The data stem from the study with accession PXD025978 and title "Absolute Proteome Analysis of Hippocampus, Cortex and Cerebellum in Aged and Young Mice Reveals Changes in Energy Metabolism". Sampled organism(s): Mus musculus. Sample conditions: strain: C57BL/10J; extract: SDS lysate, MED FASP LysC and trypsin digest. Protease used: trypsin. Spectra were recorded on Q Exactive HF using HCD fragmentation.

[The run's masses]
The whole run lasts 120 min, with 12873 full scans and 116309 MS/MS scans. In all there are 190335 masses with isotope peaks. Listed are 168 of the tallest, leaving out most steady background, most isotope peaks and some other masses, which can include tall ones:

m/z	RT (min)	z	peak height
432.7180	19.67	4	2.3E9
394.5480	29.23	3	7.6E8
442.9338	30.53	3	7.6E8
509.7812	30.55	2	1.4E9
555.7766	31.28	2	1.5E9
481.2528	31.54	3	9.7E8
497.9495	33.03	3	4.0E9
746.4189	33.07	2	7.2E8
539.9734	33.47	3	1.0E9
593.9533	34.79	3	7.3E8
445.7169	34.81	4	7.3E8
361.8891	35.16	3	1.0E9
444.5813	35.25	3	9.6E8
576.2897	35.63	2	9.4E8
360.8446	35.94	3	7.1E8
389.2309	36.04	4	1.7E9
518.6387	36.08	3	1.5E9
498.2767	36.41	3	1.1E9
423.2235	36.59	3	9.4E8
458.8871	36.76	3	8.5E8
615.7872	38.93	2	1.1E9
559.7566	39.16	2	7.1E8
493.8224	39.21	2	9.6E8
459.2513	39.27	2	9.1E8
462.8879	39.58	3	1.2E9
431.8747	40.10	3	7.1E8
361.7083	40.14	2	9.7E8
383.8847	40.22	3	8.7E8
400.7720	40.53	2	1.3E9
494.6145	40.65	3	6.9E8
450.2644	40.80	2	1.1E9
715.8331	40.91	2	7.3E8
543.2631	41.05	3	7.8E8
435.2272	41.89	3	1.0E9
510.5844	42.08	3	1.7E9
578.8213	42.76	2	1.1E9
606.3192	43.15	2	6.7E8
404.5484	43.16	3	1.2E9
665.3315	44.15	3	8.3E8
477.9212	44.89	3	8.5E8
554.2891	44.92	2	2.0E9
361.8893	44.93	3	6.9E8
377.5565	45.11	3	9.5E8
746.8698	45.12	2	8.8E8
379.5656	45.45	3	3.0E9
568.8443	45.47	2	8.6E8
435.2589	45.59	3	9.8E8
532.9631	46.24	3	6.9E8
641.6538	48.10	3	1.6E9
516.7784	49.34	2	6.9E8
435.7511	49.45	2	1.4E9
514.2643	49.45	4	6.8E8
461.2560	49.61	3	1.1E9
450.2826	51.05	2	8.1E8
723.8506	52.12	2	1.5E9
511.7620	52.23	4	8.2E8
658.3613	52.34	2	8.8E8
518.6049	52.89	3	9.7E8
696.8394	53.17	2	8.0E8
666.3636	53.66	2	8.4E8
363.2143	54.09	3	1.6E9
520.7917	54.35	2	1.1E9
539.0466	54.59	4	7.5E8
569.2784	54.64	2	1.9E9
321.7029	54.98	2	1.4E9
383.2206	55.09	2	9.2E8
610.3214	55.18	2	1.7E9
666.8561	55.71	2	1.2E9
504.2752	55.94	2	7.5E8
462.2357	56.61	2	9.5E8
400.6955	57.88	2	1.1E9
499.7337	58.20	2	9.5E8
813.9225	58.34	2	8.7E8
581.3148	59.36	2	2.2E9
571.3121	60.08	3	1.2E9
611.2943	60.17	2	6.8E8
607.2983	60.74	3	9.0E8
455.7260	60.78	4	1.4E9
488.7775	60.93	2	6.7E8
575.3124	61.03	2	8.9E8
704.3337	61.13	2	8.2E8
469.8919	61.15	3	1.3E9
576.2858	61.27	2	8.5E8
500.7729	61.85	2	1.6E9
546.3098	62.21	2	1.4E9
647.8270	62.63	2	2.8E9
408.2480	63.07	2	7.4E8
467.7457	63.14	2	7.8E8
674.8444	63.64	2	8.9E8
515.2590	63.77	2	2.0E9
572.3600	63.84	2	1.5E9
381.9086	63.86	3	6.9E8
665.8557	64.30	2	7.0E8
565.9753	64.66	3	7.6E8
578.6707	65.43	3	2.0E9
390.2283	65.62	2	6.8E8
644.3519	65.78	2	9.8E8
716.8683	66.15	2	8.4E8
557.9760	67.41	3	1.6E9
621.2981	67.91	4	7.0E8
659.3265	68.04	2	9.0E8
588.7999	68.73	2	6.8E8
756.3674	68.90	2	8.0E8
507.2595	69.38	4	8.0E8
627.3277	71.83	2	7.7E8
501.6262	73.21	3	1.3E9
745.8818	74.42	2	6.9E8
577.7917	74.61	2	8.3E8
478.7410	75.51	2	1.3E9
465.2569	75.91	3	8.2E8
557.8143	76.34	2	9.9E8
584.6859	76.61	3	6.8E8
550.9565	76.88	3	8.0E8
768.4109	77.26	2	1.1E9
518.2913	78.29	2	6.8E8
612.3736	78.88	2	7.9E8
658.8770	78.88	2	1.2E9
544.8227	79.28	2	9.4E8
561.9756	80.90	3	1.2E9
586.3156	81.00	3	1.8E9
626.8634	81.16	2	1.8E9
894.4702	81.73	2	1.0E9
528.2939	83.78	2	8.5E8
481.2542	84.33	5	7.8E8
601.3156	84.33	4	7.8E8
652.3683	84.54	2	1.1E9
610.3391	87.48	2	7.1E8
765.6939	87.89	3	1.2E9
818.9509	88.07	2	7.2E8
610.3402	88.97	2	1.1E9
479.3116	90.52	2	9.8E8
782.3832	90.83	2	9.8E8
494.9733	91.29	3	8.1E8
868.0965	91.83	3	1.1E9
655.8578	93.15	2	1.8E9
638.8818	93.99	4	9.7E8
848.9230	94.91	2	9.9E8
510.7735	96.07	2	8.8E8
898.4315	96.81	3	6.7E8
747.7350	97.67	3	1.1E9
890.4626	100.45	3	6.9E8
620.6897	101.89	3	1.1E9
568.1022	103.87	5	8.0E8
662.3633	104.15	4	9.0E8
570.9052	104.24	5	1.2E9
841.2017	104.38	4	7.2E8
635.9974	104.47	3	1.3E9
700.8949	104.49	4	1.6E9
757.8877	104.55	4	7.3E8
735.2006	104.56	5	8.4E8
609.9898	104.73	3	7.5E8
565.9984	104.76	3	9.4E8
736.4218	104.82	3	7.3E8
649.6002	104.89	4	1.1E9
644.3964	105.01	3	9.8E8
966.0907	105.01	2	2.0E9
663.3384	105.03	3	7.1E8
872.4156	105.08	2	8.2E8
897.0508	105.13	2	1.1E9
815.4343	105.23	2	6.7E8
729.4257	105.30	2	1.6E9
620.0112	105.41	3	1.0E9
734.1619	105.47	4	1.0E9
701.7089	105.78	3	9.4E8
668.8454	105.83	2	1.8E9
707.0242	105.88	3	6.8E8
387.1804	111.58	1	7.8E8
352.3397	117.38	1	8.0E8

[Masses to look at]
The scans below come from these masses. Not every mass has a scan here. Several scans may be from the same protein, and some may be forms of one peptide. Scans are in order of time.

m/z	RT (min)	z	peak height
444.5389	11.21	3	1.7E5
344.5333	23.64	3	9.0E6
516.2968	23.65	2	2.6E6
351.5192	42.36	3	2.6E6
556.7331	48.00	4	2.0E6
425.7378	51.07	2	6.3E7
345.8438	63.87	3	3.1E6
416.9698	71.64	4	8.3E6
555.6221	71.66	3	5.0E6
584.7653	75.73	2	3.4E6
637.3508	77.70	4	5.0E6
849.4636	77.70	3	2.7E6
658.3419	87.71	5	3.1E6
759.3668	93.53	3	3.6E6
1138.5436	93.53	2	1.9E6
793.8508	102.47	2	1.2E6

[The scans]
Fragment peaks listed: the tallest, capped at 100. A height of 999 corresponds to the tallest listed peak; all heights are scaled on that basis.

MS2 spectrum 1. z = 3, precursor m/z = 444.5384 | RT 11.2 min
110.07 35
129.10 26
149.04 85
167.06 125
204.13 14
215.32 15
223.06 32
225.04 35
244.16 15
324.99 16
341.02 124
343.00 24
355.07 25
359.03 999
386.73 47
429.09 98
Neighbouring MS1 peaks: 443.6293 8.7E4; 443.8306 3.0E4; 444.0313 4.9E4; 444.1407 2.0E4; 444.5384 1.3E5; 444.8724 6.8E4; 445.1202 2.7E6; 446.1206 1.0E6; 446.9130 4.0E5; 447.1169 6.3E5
Interpretation: RDMGSEHTVDGK
How sure: 60%
Next best: something unlisted, 40%
Annotation: 204.13 [y2], 129.10 [y1-H2O], 110.07 [imm(H)]

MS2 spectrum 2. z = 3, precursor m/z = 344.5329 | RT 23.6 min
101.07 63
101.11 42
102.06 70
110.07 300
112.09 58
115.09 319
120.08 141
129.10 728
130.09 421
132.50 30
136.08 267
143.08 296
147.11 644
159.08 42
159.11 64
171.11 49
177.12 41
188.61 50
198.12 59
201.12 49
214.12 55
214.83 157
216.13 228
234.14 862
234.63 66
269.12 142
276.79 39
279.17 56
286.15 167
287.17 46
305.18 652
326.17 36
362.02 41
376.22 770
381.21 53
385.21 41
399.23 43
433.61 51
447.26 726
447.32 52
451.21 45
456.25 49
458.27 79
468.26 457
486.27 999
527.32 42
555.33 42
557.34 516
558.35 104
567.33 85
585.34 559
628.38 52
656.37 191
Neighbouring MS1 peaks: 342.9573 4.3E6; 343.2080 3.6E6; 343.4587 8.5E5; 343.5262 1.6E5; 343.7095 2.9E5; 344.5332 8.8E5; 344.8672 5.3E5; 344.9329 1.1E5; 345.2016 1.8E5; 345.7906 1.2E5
Interpretation: ERISVAAASK
How sure: 99%
Next best: none
Annotation: 147.11 [y1], 234.14 [y2], 305.18 [y3], 376.22 [y4], 188.61 [y4++], 447.26 [y5], 286.15 [b2], 399.23 [b3], 486.27 [b4], 585.34 [b5], 656.37 [b6], 129.10 [y1-H2O], 130.09 [y1-NH3], 216.13 [y2-H2O], 287.17 [y3-H2O], 269.12 [b2-NH3], 468.26 [b4-H2O], 234.63 [b4-H2O++], 567.33 [b5-H2O], 102.06 [a1], 458.27 [a4], 557.34 [a5], 628.38 [a6], 115.09 [internal AA-CO], 143.08 [internal AA], 159.08 [internal AS], 171.11 [internal VA], 201.12 [internal IS], 214.12 [internal AAA], 101.11 [imm(K)], 112.09 [imm(R-NH3)]

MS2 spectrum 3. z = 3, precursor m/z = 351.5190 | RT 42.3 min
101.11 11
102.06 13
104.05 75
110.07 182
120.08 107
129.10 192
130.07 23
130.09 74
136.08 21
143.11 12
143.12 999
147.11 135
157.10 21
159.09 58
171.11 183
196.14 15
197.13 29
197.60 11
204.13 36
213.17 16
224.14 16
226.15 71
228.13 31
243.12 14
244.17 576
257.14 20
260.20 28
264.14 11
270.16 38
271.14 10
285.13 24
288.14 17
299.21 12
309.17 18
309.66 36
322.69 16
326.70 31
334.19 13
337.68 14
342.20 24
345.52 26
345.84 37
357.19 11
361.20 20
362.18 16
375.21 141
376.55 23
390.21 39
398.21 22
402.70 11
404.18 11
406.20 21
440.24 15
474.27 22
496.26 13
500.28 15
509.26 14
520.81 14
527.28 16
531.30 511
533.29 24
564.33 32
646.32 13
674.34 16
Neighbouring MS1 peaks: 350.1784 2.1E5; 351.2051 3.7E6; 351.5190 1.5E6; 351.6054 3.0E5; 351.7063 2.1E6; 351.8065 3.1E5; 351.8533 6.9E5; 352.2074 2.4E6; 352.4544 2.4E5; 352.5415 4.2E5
Interpretation: QLHFHWGK
How sure: 99%
Next best: none
Annotation: 147.11 [y1], 204.13 [y2], 390.21 [y3], 527.28 [y4], 264.14 [y4++], 674.34 [y5], 337.68 [y5++], 406.20 [y6++], 271.14 [y6+++], 129.10 [y1-H2O], 130.09 [y1-NH3], 224.14 [b2-H2O], 361.20 [b3-H2O], 362.18 [b3-NH3], 509.26 [b4-NH3], 646.32 [b5-NH3], 345.52 [p-H2O+++], 345.84 [p-NH3+++], 101.11 [imm(K)], 110.07 [imm(H)], 120.08 [imm(F)], 159.09 [imm(W)]

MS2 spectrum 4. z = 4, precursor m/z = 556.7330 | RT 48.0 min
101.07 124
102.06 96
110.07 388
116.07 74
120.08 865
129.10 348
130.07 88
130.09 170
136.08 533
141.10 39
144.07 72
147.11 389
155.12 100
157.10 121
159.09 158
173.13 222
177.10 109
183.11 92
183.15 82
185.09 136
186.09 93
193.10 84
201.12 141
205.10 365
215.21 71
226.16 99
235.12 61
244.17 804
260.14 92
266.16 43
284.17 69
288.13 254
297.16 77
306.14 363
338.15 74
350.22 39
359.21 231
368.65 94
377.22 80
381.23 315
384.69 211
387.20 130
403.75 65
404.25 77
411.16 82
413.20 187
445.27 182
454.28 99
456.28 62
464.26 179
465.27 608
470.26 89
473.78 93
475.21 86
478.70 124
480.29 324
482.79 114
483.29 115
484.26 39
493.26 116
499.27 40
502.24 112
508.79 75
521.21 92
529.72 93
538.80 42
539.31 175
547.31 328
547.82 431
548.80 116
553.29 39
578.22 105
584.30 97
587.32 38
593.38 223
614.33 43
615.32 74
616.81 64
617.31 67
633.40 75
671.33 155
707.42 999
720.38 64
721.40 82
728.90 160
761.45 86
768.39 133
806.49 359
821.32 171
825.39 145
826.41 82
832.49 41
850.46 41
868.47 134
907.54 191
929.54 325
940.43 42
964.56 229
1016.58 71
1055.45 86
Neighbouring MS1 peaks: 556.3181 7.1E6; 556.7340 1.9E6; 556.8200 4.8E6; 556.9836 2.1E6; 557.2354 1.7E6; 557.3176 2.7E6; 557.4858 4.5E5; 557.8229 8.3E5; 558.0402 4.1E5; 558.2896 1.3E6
Interpretation: [+42.0106]-TGHHCWGYGQDDGPSNWHK
How sure: 99%
Next best: none
Annotation: 147.11 [y1], 284.17 [y2], 470.26 [y3], 584.30 [y4], 671.33 [y5], 768.39 [y6], 384.69 [y6++], 825.39 [y7], 413.20 [y7++], 940.43 [y8], 1055.45 [y9], 144.07 [b1], 338.15 [b3], 475.21 [b4], 578.22 [b5], 821.32 [b7], 411.16 [b7++], 521.21 [b9++], 129.10 [y1-H2O], 130.09 [y1-NH3], 266.16 [y2-H2O], 116.07 [a1], 101.07 [imm(Q)], 110.07 [imm(H)], 136.08 [imm(Y)], 159.09 [imm(W)]

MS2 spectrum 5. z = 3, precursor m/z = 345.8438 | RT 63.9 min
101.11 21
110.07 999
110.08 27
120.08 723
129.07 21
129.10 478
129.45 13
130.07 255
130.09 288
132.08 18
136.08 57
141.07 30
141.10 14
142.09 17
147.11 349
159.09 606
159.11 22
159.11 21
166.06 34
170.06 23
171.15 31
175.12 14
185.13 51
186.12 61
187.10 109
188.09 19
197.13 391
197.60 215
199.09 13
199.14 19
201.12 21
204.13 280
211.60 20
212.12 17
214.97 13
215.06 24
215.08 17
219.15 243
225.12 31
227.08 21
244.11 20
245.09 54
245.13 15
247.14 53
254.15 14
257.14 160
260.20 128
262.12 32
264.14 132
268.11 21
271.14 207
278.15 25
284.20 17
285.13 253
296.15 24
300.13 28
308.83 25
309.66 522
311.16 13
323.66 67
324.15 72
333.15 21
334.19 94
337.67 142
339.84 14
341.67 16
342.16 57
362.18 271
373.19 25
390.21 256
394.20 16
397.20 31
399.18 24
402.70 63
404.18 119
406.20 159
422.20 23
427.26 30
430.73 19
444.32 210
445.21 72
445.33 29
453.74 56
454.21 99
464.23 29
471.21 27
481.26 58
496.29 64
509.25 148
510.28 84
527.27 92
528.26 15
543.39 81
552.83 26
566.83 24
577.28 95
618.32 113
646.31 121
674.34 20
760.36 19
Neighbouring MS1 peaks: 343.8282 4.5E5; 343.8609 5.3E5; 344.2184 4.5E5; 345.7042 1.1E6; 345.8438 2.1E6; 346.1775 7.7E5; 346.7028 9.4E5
Compared with scan 3, the neutral mass is about 17.03 Da lighter. Shared peaks include that scan's y2, y3, y4, y4++, y5, y5++, y6++ and y6+++.
Interpretation: [-17.0265]-QLHFHWGK
How sure: 99%
Next best: none
Annotation: 147.11 [y1], 204.13 [y2], 390.21 [y3], 527.27 [y4], 264.14 [y4++], 674.34 [y5], 337.67 [y5++], 406.20 [y6++], 271.14 [y6+++], 308.83 [y7+++], 225.12 [b2], 362.18 [b3], 509.25 [b4], 646.31 [b5], 323.66 [b5++], 445.21 [b7++], 129.10 [y1-H2O], 130.09 [y1-NH3], 186.12 [y2-H2O], 373.19 [y3-NH3], 187.10 [y3-NH3++], 197.13 [a2], 334.19 [a3], 481.26 [a4], 618.32 [a5], 339.84 [p-H2O+++], 244.11 [internal WG], 257.14 [internal HF-CO], 285.13 [internal HF], 296.15 [internal HW-CO], 324.15 [internal HW], 422.20 [internal HFH], 471.21 [internal FHW], 101.11 [imm(K)], 110.07 [imm(H)], 120.08 [imm(F)], 159.09 [imm(W)]

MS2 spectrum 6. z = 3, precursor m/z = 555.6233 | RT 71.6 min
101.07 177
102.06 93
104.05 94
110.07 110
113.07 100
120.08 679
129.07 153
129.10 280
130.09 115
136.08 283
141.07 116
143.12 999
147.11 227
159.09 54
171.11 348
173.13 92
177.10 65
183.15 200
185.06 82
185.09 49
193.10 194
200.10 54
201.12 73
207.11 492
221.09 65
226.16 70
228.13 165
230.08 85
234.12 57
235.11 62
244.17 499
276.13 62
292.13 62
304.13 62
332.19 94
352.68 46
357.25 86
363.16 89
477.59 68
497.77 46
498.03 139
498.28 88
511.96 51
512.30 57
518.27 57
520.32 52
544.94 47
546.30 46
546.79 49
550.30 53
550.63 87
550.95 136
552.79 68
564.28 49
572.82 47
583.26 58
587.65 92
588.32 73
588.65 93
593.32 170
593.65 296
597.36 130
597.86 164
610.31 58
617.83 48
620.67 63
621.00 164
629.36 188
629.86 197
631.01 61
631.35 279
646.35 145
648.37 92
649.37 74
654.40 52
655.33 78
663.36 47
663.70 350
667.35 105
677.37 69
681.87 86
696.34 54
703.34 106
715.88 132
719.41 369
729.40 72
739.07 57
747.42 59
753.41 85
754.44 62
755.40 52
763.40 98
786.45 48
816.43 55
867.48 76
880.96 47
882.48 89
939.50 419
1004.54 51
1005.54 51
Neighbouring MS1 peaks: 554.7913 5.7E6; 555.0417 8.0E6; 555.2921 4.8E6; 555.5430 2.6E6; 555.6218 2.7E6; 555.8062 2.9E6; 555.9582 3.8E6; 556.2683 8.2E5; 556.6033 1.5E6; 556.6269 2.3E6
Interpretation: SFPSELHLVHWNAK
How sure: 99%
Next best: none
Annotation: 147.11 [y1], 332.19 [y3], 518.27 [y4], 655.33 [y5], 867.48 [y7], 1004.54 [y8], 667.35 [y11++], 715.88 [y12++], 477.59 [y12+++], 235.11 [b2], 129.10 [y1-H2O], 130.09 [y1-NH3], 201.12 [y2-NH3], 207.11 [a2], 102.06 [imm(E)], 110.07 [imm(H)], 120.08 [imm(F)], 159.09 [imm(W)], 1005.54 [y8 isotope]
Looks chimeric with: GLGYAQYLPK (2+, m/z 555.31): 171.11 [b2], 228.13 [b3], 244.17 [y2], 357.25 [y3], 520.32 [y4], 648.37 [y5], 719.41 [y6], 882.48 [y7], 939.50 [y8]

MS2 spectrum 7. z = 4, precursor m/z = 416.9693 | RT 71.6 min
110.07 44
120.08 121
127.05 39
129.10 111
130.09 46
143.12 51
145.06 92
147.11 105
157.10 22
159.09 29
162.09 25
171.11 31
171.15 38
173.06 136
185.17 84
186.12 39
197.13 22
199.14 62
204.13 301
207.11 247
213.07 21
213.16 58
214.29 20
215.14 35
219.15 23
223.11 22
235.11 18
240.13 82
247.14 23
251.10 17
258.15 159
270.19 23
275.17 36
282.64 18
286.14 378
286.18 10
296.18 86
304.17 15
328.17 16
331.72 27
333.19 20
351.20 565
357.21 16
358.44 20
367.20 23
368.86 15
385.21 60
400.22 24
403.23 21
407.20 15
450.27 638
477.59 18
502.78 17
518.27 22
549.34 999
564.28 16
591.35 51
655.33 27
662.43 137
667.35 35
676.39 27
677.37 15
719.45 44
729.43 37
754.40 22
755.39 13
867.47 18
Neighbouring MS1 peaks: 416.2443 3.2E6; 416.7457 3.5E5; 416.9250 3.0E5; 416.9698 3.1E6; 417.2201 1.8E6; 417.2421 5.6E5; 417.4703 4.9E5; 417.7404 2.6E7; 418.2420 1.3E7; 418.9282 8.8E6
Same neutral mass as scan 6, in a different charge state and at about the same time. Shared peaks include scan 6's b2, y1, y4, y5, y7, y11++ and y12+++.
Interpretation: SFPSELHLVHWNAK
How sure: 90%
Next best: none
Annotation: 147.11 [y1], 518.27 [y4], 655.33 [y5], 328.17 [y5++], 754.40 [y6], 867.47 [y7], 502.78 [y8++], 667.35 [y11++], 477.59 [y12+++], 358.44 [y12++++], 235.11 [b2], 129.10 [y1-H2O], 130.09 [y1-NH3], 207.11 [a2], 304.17 [a3], 110.07 [imm(H)], 120.08 [imm(F)], 159.09 [imm(W)]
Looks chimeric with: DGLVVFGK (2+, m/z 417.74): 173.06 [b2], 204.13 [y2], 286.14 [b3], 351.20 [y3], 385.21 [b4], 450.27 [y4], 549.34 [y5], 662.43 [y6], 719.45 [y7]

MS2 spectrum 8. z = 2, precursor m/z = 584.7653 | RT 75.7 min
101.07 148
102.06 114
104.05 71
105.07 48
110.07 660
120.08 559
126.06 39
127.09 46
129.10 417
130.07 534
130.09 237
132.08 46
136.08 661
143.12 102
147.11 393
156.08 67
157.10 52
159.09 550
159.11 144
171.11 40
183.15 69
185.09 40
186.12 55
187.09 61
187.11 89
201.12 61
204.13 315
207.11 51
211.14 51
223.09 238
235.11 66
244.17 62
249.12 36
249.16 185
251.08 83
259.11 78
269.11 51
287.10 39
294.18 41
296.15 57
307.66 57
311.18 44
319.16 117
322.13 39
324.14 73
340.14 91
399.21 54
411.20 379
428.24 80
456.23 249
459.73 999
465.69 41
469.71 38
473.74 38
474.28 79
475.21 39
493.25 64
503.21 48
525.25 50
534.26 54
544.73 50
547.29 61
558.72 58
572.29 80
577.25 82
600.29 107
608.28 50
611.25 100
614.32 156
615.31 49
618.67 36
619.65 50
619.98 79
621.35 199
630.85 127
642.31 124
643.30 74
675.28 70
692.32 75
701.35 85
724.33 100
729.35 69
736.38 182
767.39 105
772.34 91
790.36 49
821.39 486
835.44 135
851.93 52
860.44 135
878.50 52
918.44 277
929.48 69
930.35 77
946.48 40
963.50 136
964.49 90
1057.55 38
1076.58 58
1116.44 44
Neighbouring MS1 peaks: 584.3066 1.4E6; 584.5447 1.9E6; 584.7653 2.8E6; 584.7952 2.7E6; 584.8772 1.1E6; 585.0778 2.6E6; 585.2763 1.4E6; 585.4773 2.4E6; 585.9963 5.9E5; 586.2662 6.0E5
Interpretation: FCPPLCTMEK
How sure: 98%
Next best: none
Annotation: 147.11 [y1], 611.25 [y5], 724.33 [y6], 821.39 [y7], 411.20 [y7++], 918.44 [y8], 459.73 [y8++], 251.08 [b2], 129.10 [y1-H2O], 130.09 [y1-NH3], 223.09 [a2], 675.28 [internal PLCTME], 102.06 [imm(E)], 104.05 [imm(M)], 120.08 [imm(F)]
Looks chimeric with: RGGAGGWSPSDSDHYQWLQVDFGNRK (5+, m/z 584.88): 399.21 [b5], 456.23 [b6], 474.28 [y4], 621.35 [y5], 642.31 [b7], 736.38 [y6], 835.44 [y7], 963.50 [y8], 1076.58 [y9]

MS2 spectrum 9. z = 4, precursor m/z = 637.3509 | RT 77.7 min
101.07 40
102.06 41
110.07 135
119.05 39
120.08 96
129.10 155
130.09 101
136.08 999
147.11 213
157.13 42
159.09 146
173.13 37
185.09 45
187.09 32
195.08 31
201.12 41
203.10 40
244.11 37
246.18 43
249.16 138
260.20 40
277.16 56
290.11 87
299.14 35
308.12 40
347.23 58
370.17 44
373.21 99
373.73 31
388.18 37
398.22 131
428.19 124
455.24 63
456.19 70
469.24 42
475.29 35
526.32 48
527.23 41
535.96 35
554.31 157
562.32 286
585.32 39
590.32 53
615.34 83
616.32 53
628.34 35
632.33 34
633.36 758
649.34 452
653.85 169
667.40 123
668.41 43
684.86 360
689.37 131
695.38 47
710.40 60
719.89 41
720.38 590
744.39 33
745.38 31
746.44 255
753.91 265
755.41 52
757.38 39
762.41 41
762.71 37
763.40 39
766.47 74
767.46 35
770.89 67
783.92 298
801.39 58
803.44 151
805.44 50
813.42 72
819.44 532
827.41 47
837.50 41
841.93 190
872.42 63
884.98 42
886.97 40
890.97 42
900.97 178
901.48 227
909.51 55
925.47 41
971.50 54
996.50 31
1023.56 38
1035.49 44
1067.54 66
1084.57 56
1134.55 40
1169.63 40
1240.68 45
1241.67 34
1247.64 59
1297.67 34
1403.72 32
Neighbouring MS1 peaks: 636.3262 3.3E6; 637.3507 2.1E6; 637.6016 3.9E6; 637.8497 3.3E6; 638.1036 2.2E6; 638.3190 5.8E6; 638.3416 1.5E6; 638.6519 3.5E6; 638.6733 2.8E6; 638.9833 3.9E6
Interpretation: FLHGVIVAADSRATAGAYIASQTVK
How sure: 99%
Next best: none
Annotation: 147.11 [y1], 246.18 [y2], 347.23 [y3], 475.29 [y4], 562.32 [y5], 633.36 [y6], 746.44 [y7], 373.73 [y7++], 909.51 [y8], 762.41 [y15++], 890.97 [y18++], 398.22 [b3], 455.24 [b4], 554.31 [b5], 667.40 [b6], 766.47 [b7], 837.50 [b8], 1023.56 [b10], 719.89 [b14++], 755.41 [b15++], 783.92 [b16++], 819.44 [b17++], 900.97 [b18++], 129.10 [y1-H2O], 130.09 [y1-NH3], 615.34 [y6-H2O], 616.32 [y6-NH3], 632.33 [y13-NH3++], 753.91 [y15-NH3++], 526.32 [a5], 173.13 [internal TV-CO], 201.12 [internal TV], 249.16 [internal YI-CO], 277.16 [internal YI], 388.18 [internal ASQT], 101.07 [imm(Q)], 110.07 [imm(H)], 120.08 [imm(F)], 136.08 [imm(Y)], 901.48 [b18++ isotope]

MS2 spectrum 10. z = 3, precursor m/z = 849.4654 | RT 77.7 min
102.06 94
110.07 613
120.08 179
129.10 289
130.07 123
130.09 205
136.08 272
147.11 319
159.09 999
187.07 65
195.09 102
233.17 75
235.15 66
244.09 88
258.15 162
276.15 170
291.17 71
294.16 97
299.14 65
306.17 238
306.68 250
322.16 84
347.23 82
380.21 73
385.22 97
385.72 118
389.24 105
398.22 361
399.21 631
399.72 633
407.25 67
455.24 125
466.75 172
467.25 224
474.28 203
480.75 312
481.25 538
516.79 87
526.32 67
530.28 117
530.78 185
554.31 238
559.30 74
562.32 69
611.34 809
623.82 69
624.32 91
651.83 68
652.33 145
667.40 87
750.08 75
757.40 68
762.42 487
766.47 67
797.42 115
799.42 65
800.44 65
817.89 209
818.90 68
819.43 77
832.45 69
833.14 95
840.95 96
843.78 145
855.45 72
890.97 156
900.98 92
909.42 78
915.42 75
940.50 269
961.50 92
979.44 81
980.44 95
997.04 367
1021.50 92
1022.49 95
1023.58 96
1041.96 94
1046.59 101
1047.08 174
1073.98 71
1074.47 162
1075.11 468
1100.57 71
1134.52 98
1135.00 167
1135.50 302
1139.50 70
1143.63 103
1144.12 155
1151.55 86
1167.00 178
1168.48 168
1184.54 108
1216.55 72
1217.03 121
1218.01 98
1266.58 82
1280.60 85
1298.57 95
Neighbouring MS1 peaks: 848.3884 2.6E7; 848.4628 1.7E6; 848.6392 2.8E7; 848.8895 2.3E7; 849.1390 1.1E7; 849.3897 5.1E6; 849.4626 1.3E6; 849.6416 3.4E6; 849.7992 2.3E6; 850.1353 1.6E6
The same neutral mass as scan 9, in a different charge state and at about the same time. Recurring here: that scan's b10, b17++, b18++, y1, y3, y5, y15++ and y18++.
Interpretation: FLHGVIVAADSRATAGAYIASQTVK
How sure: 99%
Next best: none
Annotation: 147.11 [y1], 347.23 [y3], 562.32 [y5], 762.42 [y15++], 855.45 [y17++], 890.97 [y18++], 940.50 [y19++], 997.04 [y20++], 1046.59 [y21++], 1075.11 [y22++], 1143.63 [y23++], 800.44 [y24+++], 398.22 [b3], 455.24 [b4], 554.31 [b5], 667.40 [b6], 766.47 [b7], 1023.58 [b10], 819.43 [b17++], 900.98 [b18++], 1100.57 [b22++], 129.10 [y1-H2O], 130.09 [y1-NH3], 380.21 [b3-H2O], 233.17 [a2], 526.32 [a5], 843.78 [p-NH3+++], 294.16 [internal HGV], 407.25 [internal LHGV], 110.07 [imm(H)], 120.08 [imm(F)], 136.08 [imm(Y)]
Looks chimeric with: RAFVHWYVGEGM[+15.9949]EEGEFSEAREDMAALEK (4+, m/z 848.14): 276.15 [y2], 389.24 [y3], 474.28 [b4], 611.34 [b5], 797.42 [b6]

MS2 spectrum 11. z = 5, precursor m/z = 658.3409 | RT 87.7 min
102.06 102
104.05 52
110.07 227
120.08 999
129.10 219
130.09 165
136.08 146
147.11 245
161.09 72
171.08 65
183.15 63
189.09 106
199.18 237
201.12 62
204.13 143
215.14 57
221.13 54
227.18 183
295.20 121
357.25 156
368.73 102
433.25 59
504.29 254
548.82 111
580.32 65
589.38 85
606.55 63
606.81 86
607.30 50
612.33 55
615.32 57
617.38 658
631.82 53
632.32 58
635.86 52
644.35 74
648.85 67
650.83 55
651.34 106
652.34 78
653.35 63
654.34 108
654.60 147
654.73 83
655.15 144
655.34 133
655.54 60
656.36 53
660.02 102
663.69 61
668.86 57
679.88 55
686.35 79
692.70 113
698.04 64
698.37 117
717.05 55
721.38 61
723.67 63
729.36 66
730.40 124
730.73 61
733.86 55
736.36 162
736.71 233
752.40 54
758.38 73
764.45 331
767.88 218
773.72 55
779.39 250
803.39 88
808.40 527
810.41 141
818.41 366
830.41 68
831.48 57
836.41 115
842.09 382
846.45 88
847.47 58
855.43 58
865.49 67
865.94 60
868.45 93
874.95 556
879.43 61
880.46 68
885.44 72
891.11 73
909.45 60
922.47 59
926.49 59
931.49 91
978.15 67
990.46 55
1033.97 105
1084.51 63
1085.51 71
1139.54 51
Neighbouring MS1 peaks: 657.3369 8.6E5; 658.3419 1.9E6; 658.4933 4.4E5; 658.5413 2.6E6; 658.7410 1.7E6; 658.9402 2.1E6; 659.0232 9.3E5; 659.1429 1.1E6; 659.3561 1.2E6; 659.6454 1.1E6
Interpretation: FRSLLFTSEDDERIHMVDNFRPPQPLK
How sure: 99%
Next best: none
Annotation: 147.11 [y1], 357.25 [y3], 548.82 [y9++], 721.38 [y12++], 846.45 [y14++], 698.04 [y17+++], 736.36 [y18+++], 779.39 [y19+++], 808.40 [y20+++], 842.09 [y21+++], 891.11 [y22+++], 504.29 [b4], 617.38 [b5], 764.45 [b6], 865.49 [b7], 433.25 [b7++], 855.43 [b14++], 818.41 [b20+++], 129.10 [y1-H2O], 130.09 [y1-NH3], 847.47 [b7-H2O], 589.38 [a5], 654.73 [p-H2O^5], 161.09 [internal TS-CO], 171.08 [internal TS-H2O], 189.09 [internal TS], 199.18 [internal LL-CO], 201.12 [internal SL], 227.18 [internal LL], 102.06 [imm(E)], 104.05 [imm(M)], 110.07 [imm(H)], 120.08 [imm(F)], 698.37 [y17+++ isotope]

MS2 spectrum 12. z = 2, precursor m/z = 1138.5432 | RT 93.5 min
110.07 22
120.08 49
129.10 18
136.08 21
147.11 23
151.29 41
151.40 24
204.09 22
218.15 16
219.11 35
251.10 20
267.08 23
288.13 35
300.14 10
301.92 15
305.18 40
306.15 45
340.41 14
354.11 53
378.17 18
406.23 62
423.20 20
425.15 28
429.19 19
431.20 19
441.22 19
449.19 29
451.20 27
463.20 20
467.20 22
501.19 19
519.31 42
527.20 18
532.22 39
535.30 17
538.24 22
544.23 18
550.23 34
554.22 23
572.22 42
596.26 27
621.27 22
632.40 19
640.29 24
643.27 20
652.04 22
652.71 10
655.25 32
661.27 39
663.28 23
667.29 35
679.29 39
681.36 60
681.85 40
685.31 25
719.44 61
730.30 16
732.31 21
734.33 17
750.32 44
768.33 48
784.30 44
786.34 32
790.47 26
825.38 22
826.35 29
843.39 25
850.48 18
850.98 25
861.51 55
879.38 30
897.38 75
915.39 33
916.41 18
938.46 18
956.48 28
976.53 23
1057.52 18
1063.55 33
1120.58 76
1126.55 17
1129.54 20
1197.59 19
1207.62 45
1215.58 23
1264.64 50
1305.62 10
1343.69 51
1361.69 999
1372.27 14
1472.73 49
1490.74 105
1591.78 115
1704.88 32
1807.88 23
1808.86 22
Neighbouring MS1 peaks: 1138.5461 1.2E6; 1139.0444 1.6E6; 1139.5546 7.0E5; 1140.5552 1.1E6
Interpretation: FASYCLTEPGSGSDAASLLTSAK
How sure: 99%
Next best: none
Annotation: 147.11 [y1], 218.15 [y2], 305.18 [y3], 406.23 [y4], 519.31 [y5], 632.40 [y6], 719.44 [y7], 790.47 [y8], 861.51 [y9], 976.53 [y10], 1063.55 [y11], 1120.58 [y12], 1207.62 [y13], 1264.64 [y14], 1361.69 [y15], 681.36 [y15++], 1490.74 [y16], 1591.78 [y17], 1704.88 [y18], 1807.88 [y19], 219.11 [b2], 306.15 [b3], 572.22 [b5], 685.31 [b6], 786.34 [b7], 915.39 [b8], 129.10 [y1-H2O], 1343.69 [y15-H2O], 1472.73 [y16-H2O], 288.13 [b3-H2O], 451.20 [b4-H2O], 554.22 [b5-H2O], 667.29 [b6-H2O], 768.33 [b7-H2O], 897.38 [b8-H2O], 1129.54 [p-H2O++], 251.10 [internal SY], 267.08 [internal YC], 354.11 [internal SYC], 425.15 [internal ASYC], 467.20 [internal SYCL], 501.19 [internal PGSGSD], 120.08 [imm(F)], 136.08 [imm(Y)]

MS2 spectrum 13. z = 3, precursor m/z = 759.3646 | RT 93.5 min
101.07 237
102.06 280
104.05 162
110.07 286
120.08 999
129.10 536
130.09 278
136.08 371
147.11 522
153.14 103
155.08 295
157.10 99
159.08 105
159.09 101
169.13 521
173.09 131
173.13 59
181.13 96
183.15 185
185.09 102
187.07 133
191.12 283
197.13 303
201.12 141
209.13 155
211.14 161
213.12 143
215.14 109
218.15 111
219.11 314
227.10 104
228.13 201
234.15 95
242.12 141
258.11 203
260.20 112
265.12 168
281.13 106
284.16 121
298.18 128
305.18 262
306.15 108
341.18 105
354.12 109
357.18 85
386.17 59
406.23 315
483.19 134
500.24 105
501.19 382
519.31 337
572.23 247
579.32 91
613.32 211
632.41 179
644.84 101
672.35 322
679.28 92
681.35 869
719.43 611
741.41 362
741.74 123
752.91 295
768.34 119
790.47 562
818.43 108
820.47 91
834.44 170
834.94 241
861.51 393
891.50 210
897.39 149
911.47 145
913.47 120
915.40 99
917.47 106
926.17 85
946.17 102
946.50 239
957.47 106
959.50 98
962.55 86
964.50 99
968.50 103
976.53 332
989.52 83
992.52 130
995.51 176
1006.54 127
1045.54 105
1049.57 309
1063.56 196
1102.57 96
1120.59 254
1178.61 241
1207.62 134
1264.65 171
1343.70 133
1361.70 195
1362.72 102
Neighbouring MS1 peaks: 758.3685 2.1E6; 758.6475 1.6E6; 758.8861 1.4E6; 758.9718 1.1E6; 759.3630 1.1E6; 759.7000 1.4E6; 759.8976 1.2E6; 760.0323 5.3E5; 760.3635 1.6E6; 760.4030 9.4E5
The same neutral mass as scan 12, at another charge and at about the same time. The peaks in common include that scan's y9, y10, y11, y12, y13, y14, y15 and y15++.
Interpretation: FASYCLTEPGSGSDAASLLTSAK
How sure: 99%
Next best: none
Annotation: 147.11 [y1], 218.15 [y2], 305.18 [y3], 406.23 [y4], 519.31 [y5], 632.41 [y6], 719.43 [y7], 790.47 [y8], 861.51 [y9], 976.53 [y10], 1063.56 [y11], 1120.59 [y12], 1207.62 [y13], 1264.65 [y14], 1361.70 [y15], 681.35 [y15++], 219.11 [b2], 306.15 [b3], 572.23 [b5], 915.40 [b8], 129.10 [y1-H2O], 130.09 [y1-NH3], 201.12 [y2-NH3], 959.50 [y10-NH3], 1045.54 [y11-H2O], 1102.57 [y12-H2O], 1343.70 [y15-H2O], 672.35 [y15-H2O++], 768.34 [b7-H2O], 897.39 [b8-H2O], 191.12 [a2], 155.08 [internal PG], 159.08 [internal AS], 187.07 [internal DA], 197.13 [internal LT-H2O], 215.14 [internal LT], 227.10 [internal EP], 242.12 [internal PGS], 258.11 [internal DAA], 354.12 [internal SYC], 386.17 [internal PGSGS], 501.19 [internal PGSGSD], 102.06 [imm(E)], 120.08 [imm(F)], 136.08 [imm(Y)]

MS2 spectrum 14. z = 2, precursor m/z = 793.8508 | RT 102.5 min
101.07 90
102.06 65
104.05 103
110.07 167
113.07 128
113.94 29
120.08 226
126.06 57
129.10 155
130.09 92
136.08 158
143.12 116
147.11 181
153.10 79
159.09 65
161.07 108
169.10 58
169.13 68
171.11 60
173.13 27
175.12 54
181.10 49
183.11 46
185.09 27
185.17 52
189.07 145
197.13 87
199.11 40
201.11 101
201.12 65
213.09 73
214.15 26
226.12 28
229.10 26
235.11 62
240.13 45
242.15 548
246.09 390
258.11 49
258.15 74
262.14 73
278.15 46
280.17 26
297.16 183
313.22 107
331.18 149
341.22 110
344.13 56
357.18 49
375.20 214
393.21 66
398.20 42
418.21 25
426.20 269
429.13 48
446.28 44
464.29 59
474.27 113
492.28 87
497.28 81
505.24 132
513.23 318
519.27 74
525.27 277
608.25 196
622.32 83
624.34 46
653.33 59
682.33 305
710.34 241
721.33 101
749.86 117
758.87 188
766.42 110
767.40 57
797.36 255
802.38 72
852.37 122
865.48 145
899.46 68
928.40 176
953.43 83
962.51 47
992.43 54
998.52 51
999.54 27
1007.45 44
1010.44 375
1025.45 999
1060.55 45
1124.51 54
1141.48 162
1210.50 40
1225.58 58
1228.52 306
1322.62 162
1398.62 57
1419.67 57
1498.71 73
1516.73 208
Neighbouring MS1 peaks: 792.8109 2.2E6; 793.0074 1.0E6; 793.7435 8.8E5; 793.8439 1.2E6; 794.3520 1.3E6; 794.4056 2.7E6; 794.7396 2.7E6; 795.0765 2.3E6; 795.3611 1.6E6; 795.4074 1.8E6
Interpretation: GMGLSMGTMICGWDK
How sure: 99%
Next best: none
Annotation: 147.11 [y1], 262.14 [y2], 505.24 [y4], 608.25 [y5], 721.33 [y6], 852.37 [y7], 953.43 [y8], 1010.44 [y9], 1141.48 [y10], 1228.52 [y11], 1398.62 [y13], 189.07 [b2], 246.09 [b3], 129.10 [y1-H2O], 130.09 [y1-NH3], 992.43 [y9-H2O], 1210.50 [y11-H2O], 161.07 [a2], 240.13 [internal GLS-H2O], 258.15 [internal GLS], 104.05 [imm(M)], 159.09 [imm(W)]
Looks chimeric with: GAIVPAQEVPPPTVPMDYSWAR (3+, m/z 794.41): 175.12 [y1], 242.15 [b3], 341.22 [b4], 519.27 [y4], 682.33 [y5], 797.36 [y6], 865.48 [b9], 928.40 [y7], 1025.45 [y8], 1322.62 [y11], 1419.67 [y12], 1516.73 [y13]

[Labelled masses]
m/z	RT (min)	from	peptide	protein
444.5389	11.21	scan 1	RDMGSEHTVDGK (uncertain)	Ca7, if the peptide is right
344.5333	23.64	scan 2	ERISVAAASK	Psmb5
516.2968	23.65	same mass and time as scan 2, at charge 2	ERISVAAASK	Psmb5
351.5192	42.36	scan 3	QLHFHWGK	Ca7
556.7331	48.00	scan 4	[+42.0106]-TGHHCWGYGQDDGPSNWHK	Ca7
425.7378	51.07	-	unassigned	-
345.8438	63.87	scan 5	[-17.0265]-QLHFHWGK	Ca7
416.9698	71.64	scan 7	SFPSELHLVHWNAK	Ca7
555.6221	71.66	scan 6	SFPSELHLVHWNAK	Ca7
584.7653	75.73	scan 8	FCPPLCTMEK	Acad8
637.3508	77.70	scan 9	FLHGVIVAADSRATAGAYIASQTVK	Psmb5
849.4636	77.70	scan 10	FLHGVIVAADSRATAGAYIASQTVK	Psmb5
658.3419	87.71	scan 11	FRSLLFTSEDDERIHMVDNFRPPQPLK	Ca7
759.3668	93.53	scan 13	FASYCLTEPGSGSDAASLLTSAK	Acad8
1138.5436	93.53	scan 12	FASYCLTEPGSGSDAASLLTSAK	Acad8
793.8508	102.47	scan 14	GMGLSMGTMICGWDK	Psmb5

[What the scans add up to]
- Scans 2, 9, 10 and 14: 3 peptides of Proteasome subunit beta type-5 (Psmb5, O55234). These scans cover residues 67-91, 131-140 and 151-165 of its 264 residues.
- Scans 3, 4, 5, 6, 7 and 11: 4 peptides of Carbonic anhydrase 7 (Ca7, Q9ERQ8). These scans cover residues 2-20, 94-101, 115-128 and 228-254 of its 264 residues. Scan 1 may belong here too.
- Scans 8, 12 and 13: 2 peptides of Isobutyryl-CoA dehydrogenase, mitochondrial (Acad8, Q9D7B6). These scans cover residues 143-175 of its 413 residues.